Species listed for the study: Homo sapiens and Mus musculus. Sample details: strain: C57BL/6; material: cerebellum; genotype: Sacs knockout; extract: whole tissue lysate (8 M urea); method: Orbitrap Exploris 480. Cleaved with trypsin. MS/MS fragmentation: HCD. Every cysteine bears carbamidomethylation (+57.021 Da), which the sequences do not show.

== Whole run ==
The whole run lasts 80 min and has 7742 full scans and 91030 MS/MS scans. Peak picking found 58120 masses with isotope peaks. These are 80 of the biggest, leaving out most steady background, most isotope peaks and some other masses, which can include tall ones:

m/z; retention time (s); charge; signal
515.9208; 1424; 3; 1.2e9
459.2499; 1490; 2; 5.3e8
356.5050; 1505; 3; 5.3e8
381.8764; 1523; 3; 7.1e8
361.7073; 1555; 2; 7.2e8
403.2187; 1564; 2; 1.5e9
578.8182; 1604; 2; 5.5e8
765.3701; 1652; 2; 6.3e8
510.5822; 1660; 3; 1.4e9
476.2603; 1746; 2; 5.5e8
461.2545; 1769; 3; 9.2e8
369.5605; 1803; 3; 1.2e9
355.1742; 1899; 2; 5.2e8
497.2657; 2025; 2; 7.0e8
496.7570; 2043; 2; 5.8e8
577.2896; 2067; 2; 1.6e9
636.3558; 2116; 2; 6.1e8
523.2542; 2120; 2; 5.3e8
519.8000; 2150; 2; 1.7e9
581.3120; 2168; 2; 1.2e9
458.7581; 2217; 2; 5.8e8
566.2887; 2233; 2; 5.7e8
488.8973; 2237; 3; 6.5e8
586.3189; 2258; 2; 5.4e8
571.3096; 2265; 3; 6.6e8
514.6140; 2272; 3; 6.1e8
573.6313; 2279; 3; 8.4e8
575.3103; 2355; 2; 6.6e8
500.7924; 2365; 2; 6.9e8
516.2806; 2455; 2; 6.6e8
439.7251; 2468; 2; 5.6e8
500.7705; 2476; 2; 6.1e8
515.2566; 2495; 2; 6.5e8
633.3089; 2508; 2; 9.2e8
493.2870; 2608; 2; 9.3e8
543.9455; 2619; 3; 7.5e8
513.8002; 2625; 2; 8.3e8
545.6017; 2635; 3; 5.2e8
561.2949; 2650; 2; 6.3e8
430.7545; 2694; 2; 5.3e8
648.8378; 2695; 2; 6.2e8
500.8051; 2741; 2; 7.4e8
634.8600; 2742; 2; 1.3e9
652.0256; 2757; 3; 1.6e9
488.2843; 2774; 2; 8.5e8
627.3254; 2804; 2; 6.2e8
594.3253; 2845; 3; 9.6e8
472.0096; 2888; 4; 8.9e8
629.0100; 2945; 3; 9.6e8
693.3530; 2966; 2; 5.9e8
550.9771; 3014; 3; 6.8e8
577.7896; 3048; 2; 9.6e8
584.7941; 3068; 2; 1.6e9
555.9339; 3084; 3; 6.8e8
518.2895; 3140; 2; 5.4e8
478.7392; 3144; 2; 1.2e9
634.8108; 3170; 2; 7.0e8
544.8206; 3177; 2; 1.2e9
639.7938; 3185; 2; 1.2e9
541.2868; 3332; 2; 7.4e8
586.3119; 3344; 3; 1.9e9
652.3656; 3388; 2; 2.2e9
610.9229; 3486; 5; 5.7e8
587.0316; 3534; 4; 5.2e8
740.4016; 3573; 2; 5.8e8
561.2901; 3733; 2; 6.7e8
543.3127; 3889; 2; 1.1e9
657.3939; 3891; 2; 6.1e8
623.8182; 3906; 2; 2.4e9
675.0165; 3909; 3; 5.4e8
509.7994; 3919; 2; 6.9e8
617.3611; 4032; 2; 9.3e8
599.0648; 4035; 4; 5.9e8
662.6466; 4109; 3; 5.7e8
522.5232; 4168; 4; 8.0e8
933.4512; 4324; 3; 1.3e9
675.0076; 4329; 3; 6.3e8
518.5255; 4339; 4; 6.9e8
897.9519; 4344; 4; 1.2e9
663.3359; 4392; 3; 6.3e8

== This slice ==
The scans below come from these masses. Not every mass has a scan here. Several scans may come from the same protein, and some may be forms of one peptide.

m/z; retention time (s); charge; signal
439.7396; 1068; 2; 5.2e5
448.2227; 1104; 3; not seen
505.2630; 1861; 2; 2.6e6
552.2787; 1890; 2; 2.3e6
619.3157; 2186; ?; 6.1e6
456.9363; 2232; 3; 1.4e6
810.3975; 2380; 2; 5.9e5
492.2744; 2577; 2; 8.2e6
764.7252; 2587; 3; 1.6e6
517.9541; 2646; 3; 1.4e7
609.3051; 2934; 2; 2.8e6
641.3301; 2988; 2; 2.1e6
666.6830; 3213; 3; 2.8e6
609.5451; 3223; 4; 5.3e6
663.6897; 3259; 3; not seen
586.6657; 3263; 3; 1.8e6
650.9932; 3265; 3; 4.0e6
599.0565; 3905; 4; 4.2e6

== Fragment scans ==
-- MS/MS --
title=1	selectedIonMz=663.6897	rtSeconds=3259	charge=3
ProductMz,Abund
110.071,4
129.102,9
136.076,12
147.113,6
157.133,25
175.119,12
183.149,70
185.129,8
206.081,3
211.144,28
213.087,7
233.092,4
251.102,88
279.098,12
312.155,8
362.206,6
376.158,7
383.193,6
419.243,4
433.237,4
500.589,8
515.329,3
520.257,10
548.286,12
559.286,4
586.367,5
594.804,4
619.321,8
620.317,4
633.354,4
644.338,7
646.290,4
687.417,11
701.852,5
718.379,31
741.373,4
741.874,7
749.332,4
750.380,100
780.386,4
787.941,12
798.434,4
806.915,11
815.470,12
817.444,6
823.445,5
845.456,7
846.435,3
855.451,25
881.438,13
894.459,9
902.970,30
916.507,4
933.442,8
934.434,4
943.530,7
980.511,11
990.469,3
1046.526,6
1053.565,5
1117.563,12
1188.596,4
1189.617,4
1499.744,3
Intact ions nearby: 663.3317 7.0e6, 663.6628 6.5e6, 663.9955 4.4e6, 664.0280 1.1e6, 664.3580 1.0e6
Suggested sequence: ALDDSRFQIQQTANILR, 99%
Peaks accounted for: y15++ (902.970); a2 (157.133); y13++ (787.941); y7 (815.470); y1 (175.119); y6 (687.417); y15-NH3++ (894.459); b2 (185.129); b8 (933.442); y14++ (845.456); y8 (943.530); b9 (1046.526); y5 (586.367); y4 (515.329)
Probably mixed in: DYPLPDVAHVTM[Oxidation]LSASQK [z=3] - y1 (147.113); b2 (279.098); y3 (362.206); y4 (433.237); y6 (633.354); y8 (881.438); y9 (980.511); y10 (1117.563); y11 (1188.596); y14 (1499.744)

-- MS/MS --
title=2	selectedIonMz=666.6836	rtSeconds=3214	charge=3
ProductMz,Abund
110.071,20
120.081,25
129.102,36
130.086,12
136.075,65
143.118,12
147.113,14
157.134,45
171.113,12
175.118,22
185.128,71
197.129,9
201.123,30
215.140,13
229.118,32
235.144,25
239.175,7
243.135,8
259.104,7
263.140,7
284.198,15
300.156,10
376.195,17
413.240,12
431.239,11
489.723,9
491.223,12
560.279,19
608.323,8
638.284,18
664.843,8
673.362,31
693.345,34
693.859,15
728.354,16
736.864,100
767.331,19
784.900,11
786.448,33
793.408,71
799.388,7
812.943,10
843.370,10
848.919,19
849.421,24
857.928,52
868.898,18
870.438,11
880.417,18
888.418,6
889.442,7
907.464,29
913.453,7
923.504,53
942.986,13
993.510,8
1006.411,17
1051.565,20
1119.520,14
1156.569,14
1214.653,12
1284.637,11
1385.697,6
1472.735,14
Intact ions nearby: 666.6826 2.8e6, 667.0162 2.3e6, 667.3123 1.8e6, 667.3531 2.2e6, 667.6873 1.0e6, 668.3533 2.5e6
Suggested sequence: LAVEISGNYQHLLEQQR, 99%
Peaks accounted for: y12++ (736.864); y13++ (793.408); b2 (185.128); imm. Y (136.075); y7 (923.504); y14++ (857.928); a2 (157.134); y11++ (693.345); y6 (786.448); int(VE) (229.118); y5 (673.362); int(IS) (201.123); y15++ (907.464); y14-NH3++ (849.421); y1 (175.118); y8 (1051.565); imm. H (110.071); y14-H2O++ (848.919); y4 (560.279); y12-NH3++ (728.354); b3 (284.198); y12 (1472.735); y16++ (942.986); int(EI-CO) (215.140); int(AV) (171.113); int(AV-CO) (143.118); b4 (413.240); y13-NH3++ (784.900); y3 (431.239); int(AVE) (300.156); int(EI) (243.135); y10++ (664.843); int(SGN) (259.104); y11 (1385.697)
Probably mixed in: YVDEAHQYILEFDGGSR [z=3] - b2 (263.140); y4 (376.195); y5 (491.223); y7 (767.331); b7 (843.370); y8 (880.417); y10 (1156.569)

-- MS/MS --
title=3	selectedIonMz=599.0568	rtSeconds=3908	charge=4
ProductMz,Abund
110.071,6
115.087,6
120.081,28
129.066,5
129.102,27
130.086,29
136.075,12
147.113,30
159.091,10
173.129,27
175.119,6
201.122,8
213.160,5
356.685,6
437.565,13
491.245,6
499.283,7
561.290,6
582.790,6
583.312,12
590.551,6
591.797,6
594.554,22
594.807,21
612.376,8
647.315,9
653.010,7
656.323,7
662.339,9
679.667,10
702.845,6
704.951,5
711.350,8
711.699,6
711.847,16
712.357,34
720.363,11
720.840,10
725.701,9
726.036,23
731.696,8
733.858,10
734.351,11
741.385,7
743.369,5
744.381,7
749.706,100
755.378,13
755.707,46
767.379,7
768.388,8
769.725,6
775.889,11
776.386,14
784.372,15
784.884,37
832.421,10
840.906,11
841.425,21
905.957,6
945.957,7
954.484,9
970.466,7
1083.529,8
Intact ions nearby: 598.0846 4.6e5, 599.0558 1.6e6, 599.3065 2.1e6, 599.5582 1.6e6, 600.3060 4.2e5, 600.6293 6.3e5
Suggested sequence: SLRPEEIEELREAFREFDK, 99%
Peaks accounted for: b18+++ (749.706); y12++ (784.884); b6 (712.357); y1 (147.113); y1-NH3 (130.086); imm. F (120.081); a2 (173.129); y1-H2O (129.102); parent-H2O++++ (594.554); parent-NH3++++ (594.807); y6 (841.425); y11-NH3++ (711.847); y12-NH3++ (776.386); y10+++ (437.565); b5 (583.312); y12-H2O++ (775.889); y11++ (720.363); y16+++ (679.667); y13-H2O++ (832.421); y15+++ (647.315); b8 (954.484); b16+++ (662.339); b2 (201.122); b17+++ (711.350); b9 (1083.529); y17+++ (731.696); b13-NH3++ (768.388); y15++ (970.466); b12++ (741.385); b6++ (356.685); y13+++ (561.290); y14++ (905.957)

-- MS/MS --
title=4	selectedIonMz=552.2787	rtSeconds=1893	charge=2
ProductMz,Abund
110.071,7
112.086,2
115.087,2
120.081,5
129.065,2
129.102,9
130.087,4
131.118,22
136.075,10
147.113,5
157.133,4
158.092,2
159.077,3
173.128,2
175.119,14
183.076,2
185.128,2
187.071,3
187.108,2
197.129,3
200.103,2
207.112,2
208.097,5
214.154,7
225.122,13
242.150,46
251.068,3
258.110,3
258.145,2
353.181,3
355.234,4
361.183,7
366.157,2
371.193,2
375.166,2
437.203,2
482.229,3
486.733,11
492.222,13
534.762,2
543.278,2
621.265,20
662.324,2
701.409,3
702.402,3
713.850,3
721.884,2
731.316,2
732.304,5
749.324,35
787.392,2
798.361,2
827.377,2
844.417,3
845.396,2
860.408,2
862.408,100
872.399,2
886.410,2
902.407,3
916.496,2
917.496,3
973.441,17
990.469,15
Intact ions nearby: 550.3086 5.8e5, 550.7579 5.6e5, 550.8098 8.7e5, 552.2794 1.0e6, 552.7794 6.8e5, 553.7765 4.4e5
Suggested sequence: IQLQEMGER, 99%
Peaks accounted for: y7 (862.408); b2 (242.150); y6 (749.324); y5 (621.265); y8-NH3 (973.441); y8 (990.469); y1 (175.119); y4 (492.222); b2-NH3 (225.122); y8-H2O++ (486.733); y3 (361.183); a2 (214.154); y6-NH3 (732.304); b3 (355.234); int(GE-CO) (159.077); int(GE) (187.071); int(QE) (258.110); int(LQE-H2O) (353.181); y6-H2O (731.316); y6-H2O++ (366.157); int(LQE) (371.193); y1-NH3 (158.092); parent-H2O++ (543.278); imm. R-NH3 (112.086); y6++ (375.166)

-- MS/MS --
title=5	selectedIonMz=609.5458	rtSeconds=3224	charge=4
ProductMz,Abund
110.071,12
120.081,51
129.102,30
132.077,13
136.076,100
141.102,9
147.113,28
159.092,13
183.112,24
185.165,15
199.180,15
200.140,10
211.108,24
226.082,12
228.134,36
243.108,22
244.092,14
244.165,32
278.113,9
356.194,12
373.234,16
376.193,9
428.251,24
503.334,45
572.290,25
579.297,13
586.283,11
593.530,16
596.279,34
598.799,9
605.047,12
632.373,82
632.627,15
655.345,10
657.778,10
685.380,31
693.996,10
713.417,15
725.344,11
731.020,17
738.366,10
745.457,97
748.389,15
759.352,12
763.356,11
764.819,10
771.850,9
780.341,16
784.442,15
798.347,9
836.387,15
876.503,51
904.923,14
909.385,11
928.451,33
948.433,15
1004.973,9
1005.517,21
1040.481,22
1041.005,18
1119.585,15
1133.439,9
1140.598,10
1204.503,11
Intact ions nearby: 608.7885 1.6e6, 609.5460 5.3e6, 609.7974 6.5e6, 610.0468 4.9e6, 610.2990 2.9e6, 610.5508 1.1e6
Suggested sequence: LNQALSHMEEYNEMLETVRK, 99%
Peaks accounted for: imm. Y (136.076); y6 (745.457); y5 (632.373); y7 (876.503); y4 (503.334); b2 (228.134); y1-H2O (129.102); y1 (147.113); b2-NH3 (211.108); y17++ (1040.481); int(NQ) (243.108); y6++ (373.234); b13++ (780.341); y15++ (948.433); y15+++ (632.627); y13++ (836.387); y9 (1119.585); int(NE) (244.092); y14++ (904.923); int(NE-H2O) (226.082); parent-H2O++++ (605.047); b3 (356.194); imm. H (110.071); y17+++ (693.996); a2 (200.140); int(YN) (278.113); y16++ (1004.973)

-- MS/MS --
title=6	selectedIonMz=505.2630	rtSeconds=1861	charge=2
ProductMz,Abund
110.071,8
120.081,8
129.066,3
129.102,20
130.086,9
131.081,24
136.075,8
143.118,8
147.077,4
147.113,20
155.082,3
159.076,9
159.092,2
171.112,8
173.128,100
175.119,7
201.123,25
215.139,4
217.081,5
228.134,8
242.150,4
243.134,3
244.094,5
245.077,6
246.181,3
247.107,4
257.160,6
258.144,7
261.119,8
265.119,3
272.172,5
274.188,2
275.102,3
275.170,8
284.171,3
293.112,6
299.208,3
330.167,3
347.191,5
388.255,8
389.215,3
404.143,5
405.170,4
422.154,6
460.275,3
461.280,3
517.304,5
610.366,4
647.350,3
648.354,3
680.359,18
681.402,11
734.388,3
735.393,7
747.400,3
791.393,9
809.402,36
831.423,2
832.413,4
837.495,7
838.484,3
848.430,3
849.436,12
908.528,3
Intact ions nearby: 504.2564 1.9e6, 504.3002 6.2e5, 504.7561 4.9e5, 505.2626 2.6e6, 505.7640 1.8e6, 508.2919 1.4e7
Suggested sequence: SLEYELQK, 99%
Peaks accounted for: a2 (173.128); y6 (809.402); b2 (201.123); y1-H2O (129.102); y1 (147.113); y5 (680.359); y6-H2O (791.393); y1-NH3 (130.086); y3 (388.255); y2 (275.170); imm. Y (136.075); y2-NH3 (258.144); int(EY) (293.112); int(EYE) (422.154); y2-H2O (257.160); int(EYE-H2O) (404.143); int(LE-CO) (215.139); int(LQ) (242.150); int(LE) (243.134); int(EY-CO) (265.119); b3 (330.167); int(EY-H2O) (275.102)

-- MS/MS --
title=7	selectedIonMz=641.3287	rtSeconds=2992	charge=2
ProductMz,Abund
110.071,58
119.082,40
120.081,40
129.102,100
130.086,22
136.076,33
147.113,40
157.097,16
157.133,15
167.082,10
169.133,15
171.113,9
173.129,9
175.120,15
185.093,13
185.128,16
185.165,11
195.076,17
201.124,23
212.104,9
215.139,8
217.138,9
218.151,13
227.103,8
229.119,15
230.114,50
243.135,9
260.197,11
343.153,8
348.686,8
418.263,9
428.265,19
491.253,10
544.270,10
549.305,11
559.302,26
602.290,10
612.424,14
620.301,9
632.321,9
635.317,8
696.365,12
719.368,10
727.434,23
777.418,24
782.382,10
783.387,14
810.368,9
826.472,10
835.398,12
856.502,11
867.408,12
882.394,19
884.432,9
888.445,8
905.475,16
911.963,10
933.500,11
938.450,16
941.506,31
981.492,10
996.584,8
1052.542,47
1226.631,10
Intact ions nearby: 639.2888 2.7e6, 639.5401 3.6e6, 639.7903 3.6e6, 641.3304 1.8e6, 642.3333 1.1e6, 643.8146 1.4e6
Suggested sequence: TQFQDIMTVAK, 99%
Peaks accounted for: y1-H2O (129.102); b2 (230.114); y9 (1052.542); imm. F (120.081); y1 (147.113); y7 (777.418); y2-NH3 (201.124); y1-NH3 (130.086); y8 (905.475); y2 (218.151); y5 (549.305); parent-H2O++ (632.321); b2-H2O (212.104); y4 (418.263); y8-NH3 (888.445)

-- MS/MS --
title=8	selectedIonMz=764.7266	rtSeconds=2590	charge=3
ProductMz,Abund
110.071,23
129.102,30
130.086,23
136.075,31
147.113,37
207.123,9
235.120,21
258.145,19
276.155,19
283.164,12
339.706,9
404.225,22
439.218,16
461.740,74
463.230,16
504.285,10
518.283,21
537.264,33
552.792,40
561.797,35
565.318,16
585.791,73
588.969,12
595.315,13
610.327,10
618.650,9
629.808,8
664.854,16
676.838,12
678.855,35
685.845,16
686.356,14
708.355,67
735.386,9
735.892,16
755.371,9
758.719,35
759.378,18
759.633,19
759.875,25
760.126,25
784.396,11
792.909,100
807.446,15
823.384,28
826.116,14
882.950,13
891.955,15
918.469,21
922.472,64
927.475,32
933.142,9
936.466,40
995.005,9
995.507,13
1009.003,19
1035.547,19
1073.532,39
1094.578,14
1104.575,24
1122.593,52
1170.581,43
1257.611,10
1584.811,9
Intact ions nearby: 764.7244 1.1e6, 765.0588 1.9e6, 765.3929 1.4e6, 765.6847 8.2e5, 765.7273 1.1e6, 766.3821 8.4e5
Suggested sequence: RVATHLEDLSPHLDPTAYEK, 99%
Peaks accounted for: b14++ (792.909); b8++ (461.740); y10++ (585.791); y6 (708.355); b8 (922.472); b10 (1122.593); y10 (1170.581); y8 (936.466); b10-H2O++ (552.792); y9 (1073.532); y1 (147.113); b12++ (678.855); parent-H2O+++ (758.719); b10++ (561.797); y9++ (537.264); b17++ (927.475); imm. Y (136.075); y1-H2O (129.102); y7 (823.384); b10-H2O (1104.575); imm. H (110.071); y1-NH3 (130.086); b7++ (404.225); y8-H2O (918.469); int(PH) (235.120); b9++ (518.283); y2-H2O (258.145); y2 (276.155); b9 (1035.547); b18++ (1009.003); y3 (439.218); y12++ (685.845); int(PHLD) (463.230); b5 (565.318); b7 (807.446); b16++ (891.955); b16-H2O++ (882.950); y12-H2O++ (676.838); b5++ (283.164); b14-NH3++ (784.396); y11 (1257.611); b11++ (610.327); int(PH-CO) (207.123); b6++ (339.706); b14 (1584.811); b13++ (735.386)

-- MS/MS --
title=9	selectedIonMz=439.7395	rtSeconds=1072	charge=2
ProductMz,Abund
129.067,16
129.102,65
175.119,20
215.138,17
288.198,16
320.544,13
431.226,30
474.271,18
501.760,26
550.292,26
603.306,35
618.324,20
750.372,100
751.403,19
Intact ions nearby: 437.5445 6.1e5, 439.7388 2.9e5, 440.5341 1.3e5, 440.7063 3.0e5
Suggested sequence: KFEGELR, 99%
Peaks accounted for: y6 (750.372); y5 (603.306); parent-NH3++ (431.226); y1 (175.119); y4 (474.271); y2 (288.198)

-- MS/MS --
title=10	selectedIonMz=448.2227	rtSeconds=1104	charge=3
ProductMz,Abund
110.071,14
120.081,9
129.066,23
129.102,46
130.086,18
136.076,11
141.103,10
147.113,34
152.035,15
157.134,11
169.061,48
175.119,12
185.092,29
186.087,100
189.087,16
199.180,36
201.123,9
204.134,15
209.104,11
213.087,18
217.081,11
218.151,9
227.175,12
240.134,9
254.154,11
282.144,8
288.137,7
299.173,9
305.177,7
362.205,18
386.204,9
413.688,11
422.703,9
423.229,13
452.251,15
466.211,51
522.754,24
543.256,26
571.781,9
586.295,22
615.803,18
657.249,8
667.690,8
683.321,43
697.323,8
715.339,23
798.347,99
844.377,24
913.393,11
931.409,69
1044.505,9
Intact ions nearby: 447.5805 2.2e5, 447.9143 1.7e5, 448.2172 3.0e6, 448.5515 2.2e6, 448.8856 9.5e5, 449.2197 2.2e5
Suggested sequence: GQLLSEESHSAGK, 99%
Peaks accounted for: b2 (186.087); y9 (931.409); y9++ (466.211); b2-NH3 (169.061); y1-H2O (129.102); int(LL-CO) (199.180); y1 (147.113); y10++ (522.754); y8 (844.377); int(AG) (129.066); y7 (715.339); y6 (586.295); y1-NH3 (130.086); y4 (362.205); int(SE-CO) (189.087); y2 (204.134); imm. H (110.071); int(LL) (227.175); int(SE) (217.081); y8-H2O++ (413.688); y9-H2O (913.393); b3 (299.173); y10 (1044.505); int(LS) (201.123); y7-H2O (697.323); b3-NH3 (282.144)

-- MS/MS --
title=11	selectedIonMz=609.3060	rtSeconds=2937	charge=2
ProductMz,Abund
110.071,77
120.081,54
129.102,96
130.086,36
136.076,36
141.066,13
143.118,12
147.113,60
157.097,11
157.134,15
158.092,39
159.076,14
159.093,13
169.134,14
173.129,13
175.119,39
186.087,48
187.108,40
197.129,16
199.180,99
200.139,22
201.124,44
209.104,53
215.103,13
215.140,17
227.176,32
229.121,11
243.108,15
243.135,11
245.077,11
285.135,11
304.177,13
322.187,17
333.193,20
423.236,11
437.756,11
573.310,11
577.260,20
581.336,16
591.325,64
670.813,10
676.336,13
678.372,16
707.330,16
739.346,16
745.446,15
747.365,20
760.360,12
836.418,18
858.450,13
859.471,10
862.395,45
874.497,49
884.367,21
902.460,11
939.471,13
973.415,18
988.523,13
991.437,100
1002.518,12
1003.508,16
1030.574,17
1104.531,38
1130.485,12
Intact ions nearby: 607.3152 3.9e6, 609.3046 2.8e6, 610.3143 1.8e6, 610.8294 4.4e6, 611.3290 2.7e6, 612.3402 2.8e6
Suggested sequence: ILEDAVDEWK, 99%
Peaks accounted for: y8 (991.437); a2 (199.180); y1-H2O (129.102); y1 (147.113); y7 (862.395); y9 (1104.531); y1-NH3 (130.086); b2 (227.176); y2 (333.193); y6 (747.365); y4 (577.260); y5 (676.336); imm. W (159.093)

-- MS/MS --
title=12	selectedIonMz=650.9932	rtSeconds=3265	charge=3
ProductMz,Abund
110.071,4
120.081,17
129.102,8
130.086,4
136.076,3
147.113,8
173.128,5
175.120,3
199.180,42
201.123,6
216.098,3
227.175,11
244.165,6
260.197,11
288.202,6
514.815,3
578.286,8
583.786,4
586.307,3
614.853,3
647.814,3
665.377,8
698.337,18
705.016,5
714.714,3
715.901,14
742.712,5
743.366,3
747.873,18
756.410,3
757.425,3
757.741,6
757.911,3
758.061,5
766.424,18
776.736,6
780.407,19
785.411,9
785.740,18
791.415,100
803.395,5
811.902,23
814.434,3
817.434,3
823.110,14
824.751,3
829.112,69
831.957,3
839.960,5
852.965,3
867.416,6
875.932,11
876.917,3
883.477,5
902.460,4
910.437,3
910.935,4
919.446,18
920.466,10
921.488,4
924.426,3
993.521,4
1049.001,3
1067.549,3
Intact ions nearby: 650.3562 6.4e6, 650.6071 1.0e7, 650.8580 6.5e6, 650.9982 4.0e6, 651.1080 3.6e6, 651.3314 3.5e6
Suggested sequence: LSQQVTQFGREMEELR, 99%
Peaks accounted for: y13++ (811.902); y11++ (698.337); y15++ (919.446); y12++ (747.873); imm. F (120.081); y14++ (875.932); b7 (785.411); y14-NH3++ (867.416); b2 (201.123); y2 (288.202); a2 (173.128); y13-NH3++ (803.395); y15-NH3++ (910.935); y9++ (583.786); y10++ (647.814); y15-H2O++ (910.437); y1 (175.120); a7 (757.425)

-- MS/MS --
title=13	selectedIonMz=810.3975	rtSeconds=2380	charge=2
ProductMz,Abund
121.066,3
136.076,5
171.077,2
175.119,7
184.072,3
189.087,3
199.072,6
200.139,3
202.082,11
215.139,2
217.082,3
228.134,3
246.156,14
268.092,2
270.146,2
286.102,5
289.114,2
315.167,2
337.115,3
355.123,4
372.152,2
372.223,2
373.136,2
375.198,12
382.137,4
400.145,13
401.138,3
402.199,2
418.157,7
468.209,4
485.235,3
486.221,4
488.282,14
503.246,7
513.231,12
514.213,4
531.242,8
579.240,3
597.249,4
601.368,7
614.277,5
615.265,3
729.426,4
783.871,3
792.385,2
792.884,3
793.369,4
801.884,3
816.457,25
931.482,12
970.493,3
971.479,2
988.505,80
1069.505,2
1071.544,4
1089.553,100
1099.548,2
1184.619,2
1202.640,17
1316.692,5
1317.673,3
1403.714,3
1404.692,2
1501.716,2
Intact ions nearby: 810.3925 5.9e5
Suggested sequence: ESSNLTGDSQILEAR, 99%
Peaks accounted for: y10 (1089.553); y9 (988.505); y7 (816.457); y11 (1202.640); y2 (246.156); y4 (488.282); b4-H2O (400.145); y8 (931.482); y3 (375.198); b5-H2O (513.231); int(SN) (202.082); b5 (531.242); y1 (175.119); y5 (601.368); b4 (418.157); a5 (503.246); b2-H2O (199.072); b6-H2O (614.277); y12 (1316.692); b3-H2O (286.102); y10-H2O (1071.544); b5-NH3 (514.213); y6 (729.426); int(NL-CO) (200.139); int(NL) (228.134); a2 (189.087); b6-NH3 (615.265); b2 (217.082); y13 (1403.714); int(SN-H2O) (184.072); y9-H2O (970.493); parent-NH3++ (801.884); y11-H2O (1184.619); int(SSNL) (402.199); int(SSN) (289.114); int(SNL) (315.167); y9-NH3 (971.479); int(LT) (215.139)

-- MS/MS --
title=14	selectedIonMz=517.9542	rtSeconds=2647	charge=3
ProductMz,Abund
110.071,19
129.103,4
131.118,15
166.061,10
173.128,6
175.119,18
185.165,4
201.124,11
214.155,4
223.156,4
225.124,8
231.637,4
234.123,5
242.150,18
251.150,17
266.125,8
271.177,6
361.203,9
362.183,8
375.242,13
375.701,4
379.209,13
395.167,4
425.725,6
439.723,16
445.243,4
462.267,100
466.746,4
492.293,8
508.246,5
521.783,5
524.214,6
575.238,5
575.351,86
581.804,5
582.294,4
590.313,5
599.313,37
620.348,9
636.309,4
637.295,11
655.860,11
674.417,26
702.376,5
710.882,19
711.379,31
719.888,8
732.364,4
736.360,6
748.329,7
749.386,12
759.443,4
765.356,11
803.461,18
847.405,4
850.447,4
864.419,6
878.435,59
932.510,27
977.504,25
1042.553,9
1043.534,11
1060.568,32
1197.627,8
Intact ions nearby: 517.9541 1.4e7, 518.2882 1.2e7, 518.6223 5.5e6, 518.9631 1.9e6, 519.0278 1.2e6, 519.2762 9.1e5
Suggested sequence: IQIHQEEVLSSLR, 99%
Peaks accounted for: y4 (462.267); y5 (575.351); b7 (878.435); y10++ (599.313); y9 (1060.568); y12-NH3++ (711.379); y8 (932.510); y6 (674.417); b8 (977.504); y12-H2O++ (710.882); imm. H (110.071); b2 (242.150); y7 (803.461); y1 (175.119); int(IH) (251.150); b7++ (439.723); y3 (375.242); int(QIH) (379.209); b6 (749.386); y9-NH3 (1043.534); int(LS) (201.124); y11++ (655.860); b5 (620.348); y9-H2O (1042.553); y12++ (719.888); y10 (1197.627); b4 (492.293); b2-NH3 (225.124); int(HQ) (266.125); int(LS-CO) (173.128); y2-NH3 (271.177); y9-H2O++ (521.783); y10-H2O++ (590.313); a7 (850.447); int(HQE) (395.167); y4-NH3 (445.243); y4++ (231.637); a2 (214.155); int(IH-CO) (223.156); b6-NH3 (732.364)

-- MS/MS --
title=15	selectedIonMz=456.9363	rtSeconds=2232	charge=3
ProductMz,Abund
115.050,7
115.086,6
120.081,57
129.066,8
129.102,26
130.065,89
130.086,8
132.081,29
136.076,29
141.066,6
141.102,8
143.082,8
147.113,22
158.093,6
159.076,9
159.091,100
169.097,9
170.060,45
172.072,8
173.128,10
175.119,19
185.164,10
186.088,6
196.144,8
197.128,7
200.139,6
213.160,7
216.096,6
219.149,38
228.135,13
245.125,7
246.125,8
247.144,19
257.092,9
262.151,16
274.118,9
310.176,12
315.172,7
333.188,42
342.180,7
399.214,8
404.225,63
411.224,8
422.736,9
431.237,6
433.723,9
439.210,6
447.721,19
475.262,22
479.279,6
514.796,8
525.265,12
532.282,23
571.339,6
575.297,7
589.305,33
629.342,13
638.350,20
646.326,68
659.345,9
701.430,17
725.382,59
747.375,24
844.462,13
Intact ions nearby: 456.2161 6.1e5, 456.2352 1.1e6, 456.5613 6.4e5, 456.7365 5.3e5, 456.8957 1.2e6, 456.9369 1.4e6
Suggested sequence: LNLAIGKGDQALR, 90%
Peaks accounted for: y1 (175.119); b2 (228.135); y8 (844.462); y8++ (422.736); y6 (659.345); y10++ (514.796); y9++ (479.279); y1-NH3 (158.093); y11++ (571.339); a2 (200.139)
Probably mixed in: VFTSWTGGGAAASR [z=3] - b2 (247.144); y2 (262.151); y3 (333.188); y4 (404.225); y5 (475.262); y6 (532.282); y7 (589.305); y8 (646.326); y9 (747.375)

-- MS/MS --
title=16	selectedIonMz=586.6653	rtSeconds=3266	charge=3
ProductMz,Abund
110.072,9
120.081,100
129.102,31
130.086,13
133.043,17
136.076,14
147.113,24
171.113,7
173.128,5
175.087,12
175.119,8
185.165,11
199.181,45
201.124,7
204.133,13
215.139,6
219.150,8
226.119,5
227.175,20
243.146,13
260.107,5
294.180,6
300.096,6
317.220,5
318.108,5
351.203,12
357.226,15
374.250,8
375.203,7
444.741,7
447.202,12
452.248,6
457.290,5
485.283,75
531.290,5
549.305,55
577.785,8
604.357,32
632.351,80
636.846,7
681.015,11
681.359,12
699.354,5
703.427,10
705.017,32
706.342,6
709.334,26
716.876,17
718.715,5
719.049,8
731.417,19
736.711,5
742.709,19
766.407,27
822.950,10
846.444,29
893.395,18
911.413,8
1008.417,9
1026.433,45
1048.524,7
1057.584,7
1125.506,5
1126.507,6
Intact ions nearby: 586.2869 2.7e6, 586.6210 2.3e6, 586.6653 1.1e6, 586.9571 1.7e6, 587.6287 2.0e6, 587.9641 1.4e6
Suggested sequence: IIVCSKEEIQQLLGK, 99%
Peaks accounted for: a2 (199.181); y1-H2O (129.102); y13++ (766.407); y1 (147.113); b2 (227.175); y12++ (716.876); imm. C(cam) (133.043); y2 (204.133); y1-NH3 (130.086); b6++ (351.203); y14++ (822.950); y9 (1057.584); y3 (317.220)

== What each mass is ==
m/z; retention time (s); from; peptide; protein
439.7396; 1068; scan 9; KFEGELR; Syne1
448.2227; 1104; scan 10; GQLLSEESHSAGK; Syne1
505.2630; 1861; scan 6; SLEYELQK; Syne1
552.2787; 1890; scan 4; IQLQEMGER; Syne1
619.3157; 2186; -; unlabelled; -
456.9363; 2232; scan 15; LNLAIGKGDQALR; Syne1
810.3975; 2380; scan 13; ESSNLTGDSQILEAR; Syne1
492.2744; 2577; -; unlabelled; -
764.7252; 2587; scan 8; RVATHLEDLSPHLDPTAYEK; Syne1
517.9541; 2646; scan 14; IQIHQEEVLSSLR; Syne1
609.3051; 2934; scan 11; ILEDAVDEWK; Syne1
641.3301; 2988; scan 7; TQFQDIMTVAK; Syne1
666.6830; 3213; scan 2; LAVEISGNYQHLLEQQR; Syne1
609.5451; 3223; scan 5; LNQALSHMEEYNEMLETVRK; Syne1
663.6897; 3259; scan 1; ALDDSRFQIQQTANILR; Syne1
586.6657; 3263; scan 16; IIVCSKEEIQQLLGK; Syne1
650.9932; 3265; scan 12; LSQQVTQFGREMEELR; Syne1
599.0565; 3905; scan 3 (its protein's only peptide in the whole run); SLRPEEIEELREAFREFDK; Cabp1 (rests on one peptide)

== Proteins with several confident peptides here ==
- Scans 1, 2, 4, 5, 6, 7, 8, 9, 10, 11, 12, 13, 14, 15 and 16: 15 peptides of Nesprin-1 (Syne1, Q6ZWR6). These scans cover residues 2429-2443, 2579-2591, 2679-2691, 2817-2827, 4028-4035, 4832-4851, 4925-4937, 5203-5212, 5520-5539, 5600-5615, 5634-5640, 6618-6632, 7482-7498, 7837-7845 and 8344-8360 of its 8799 residues.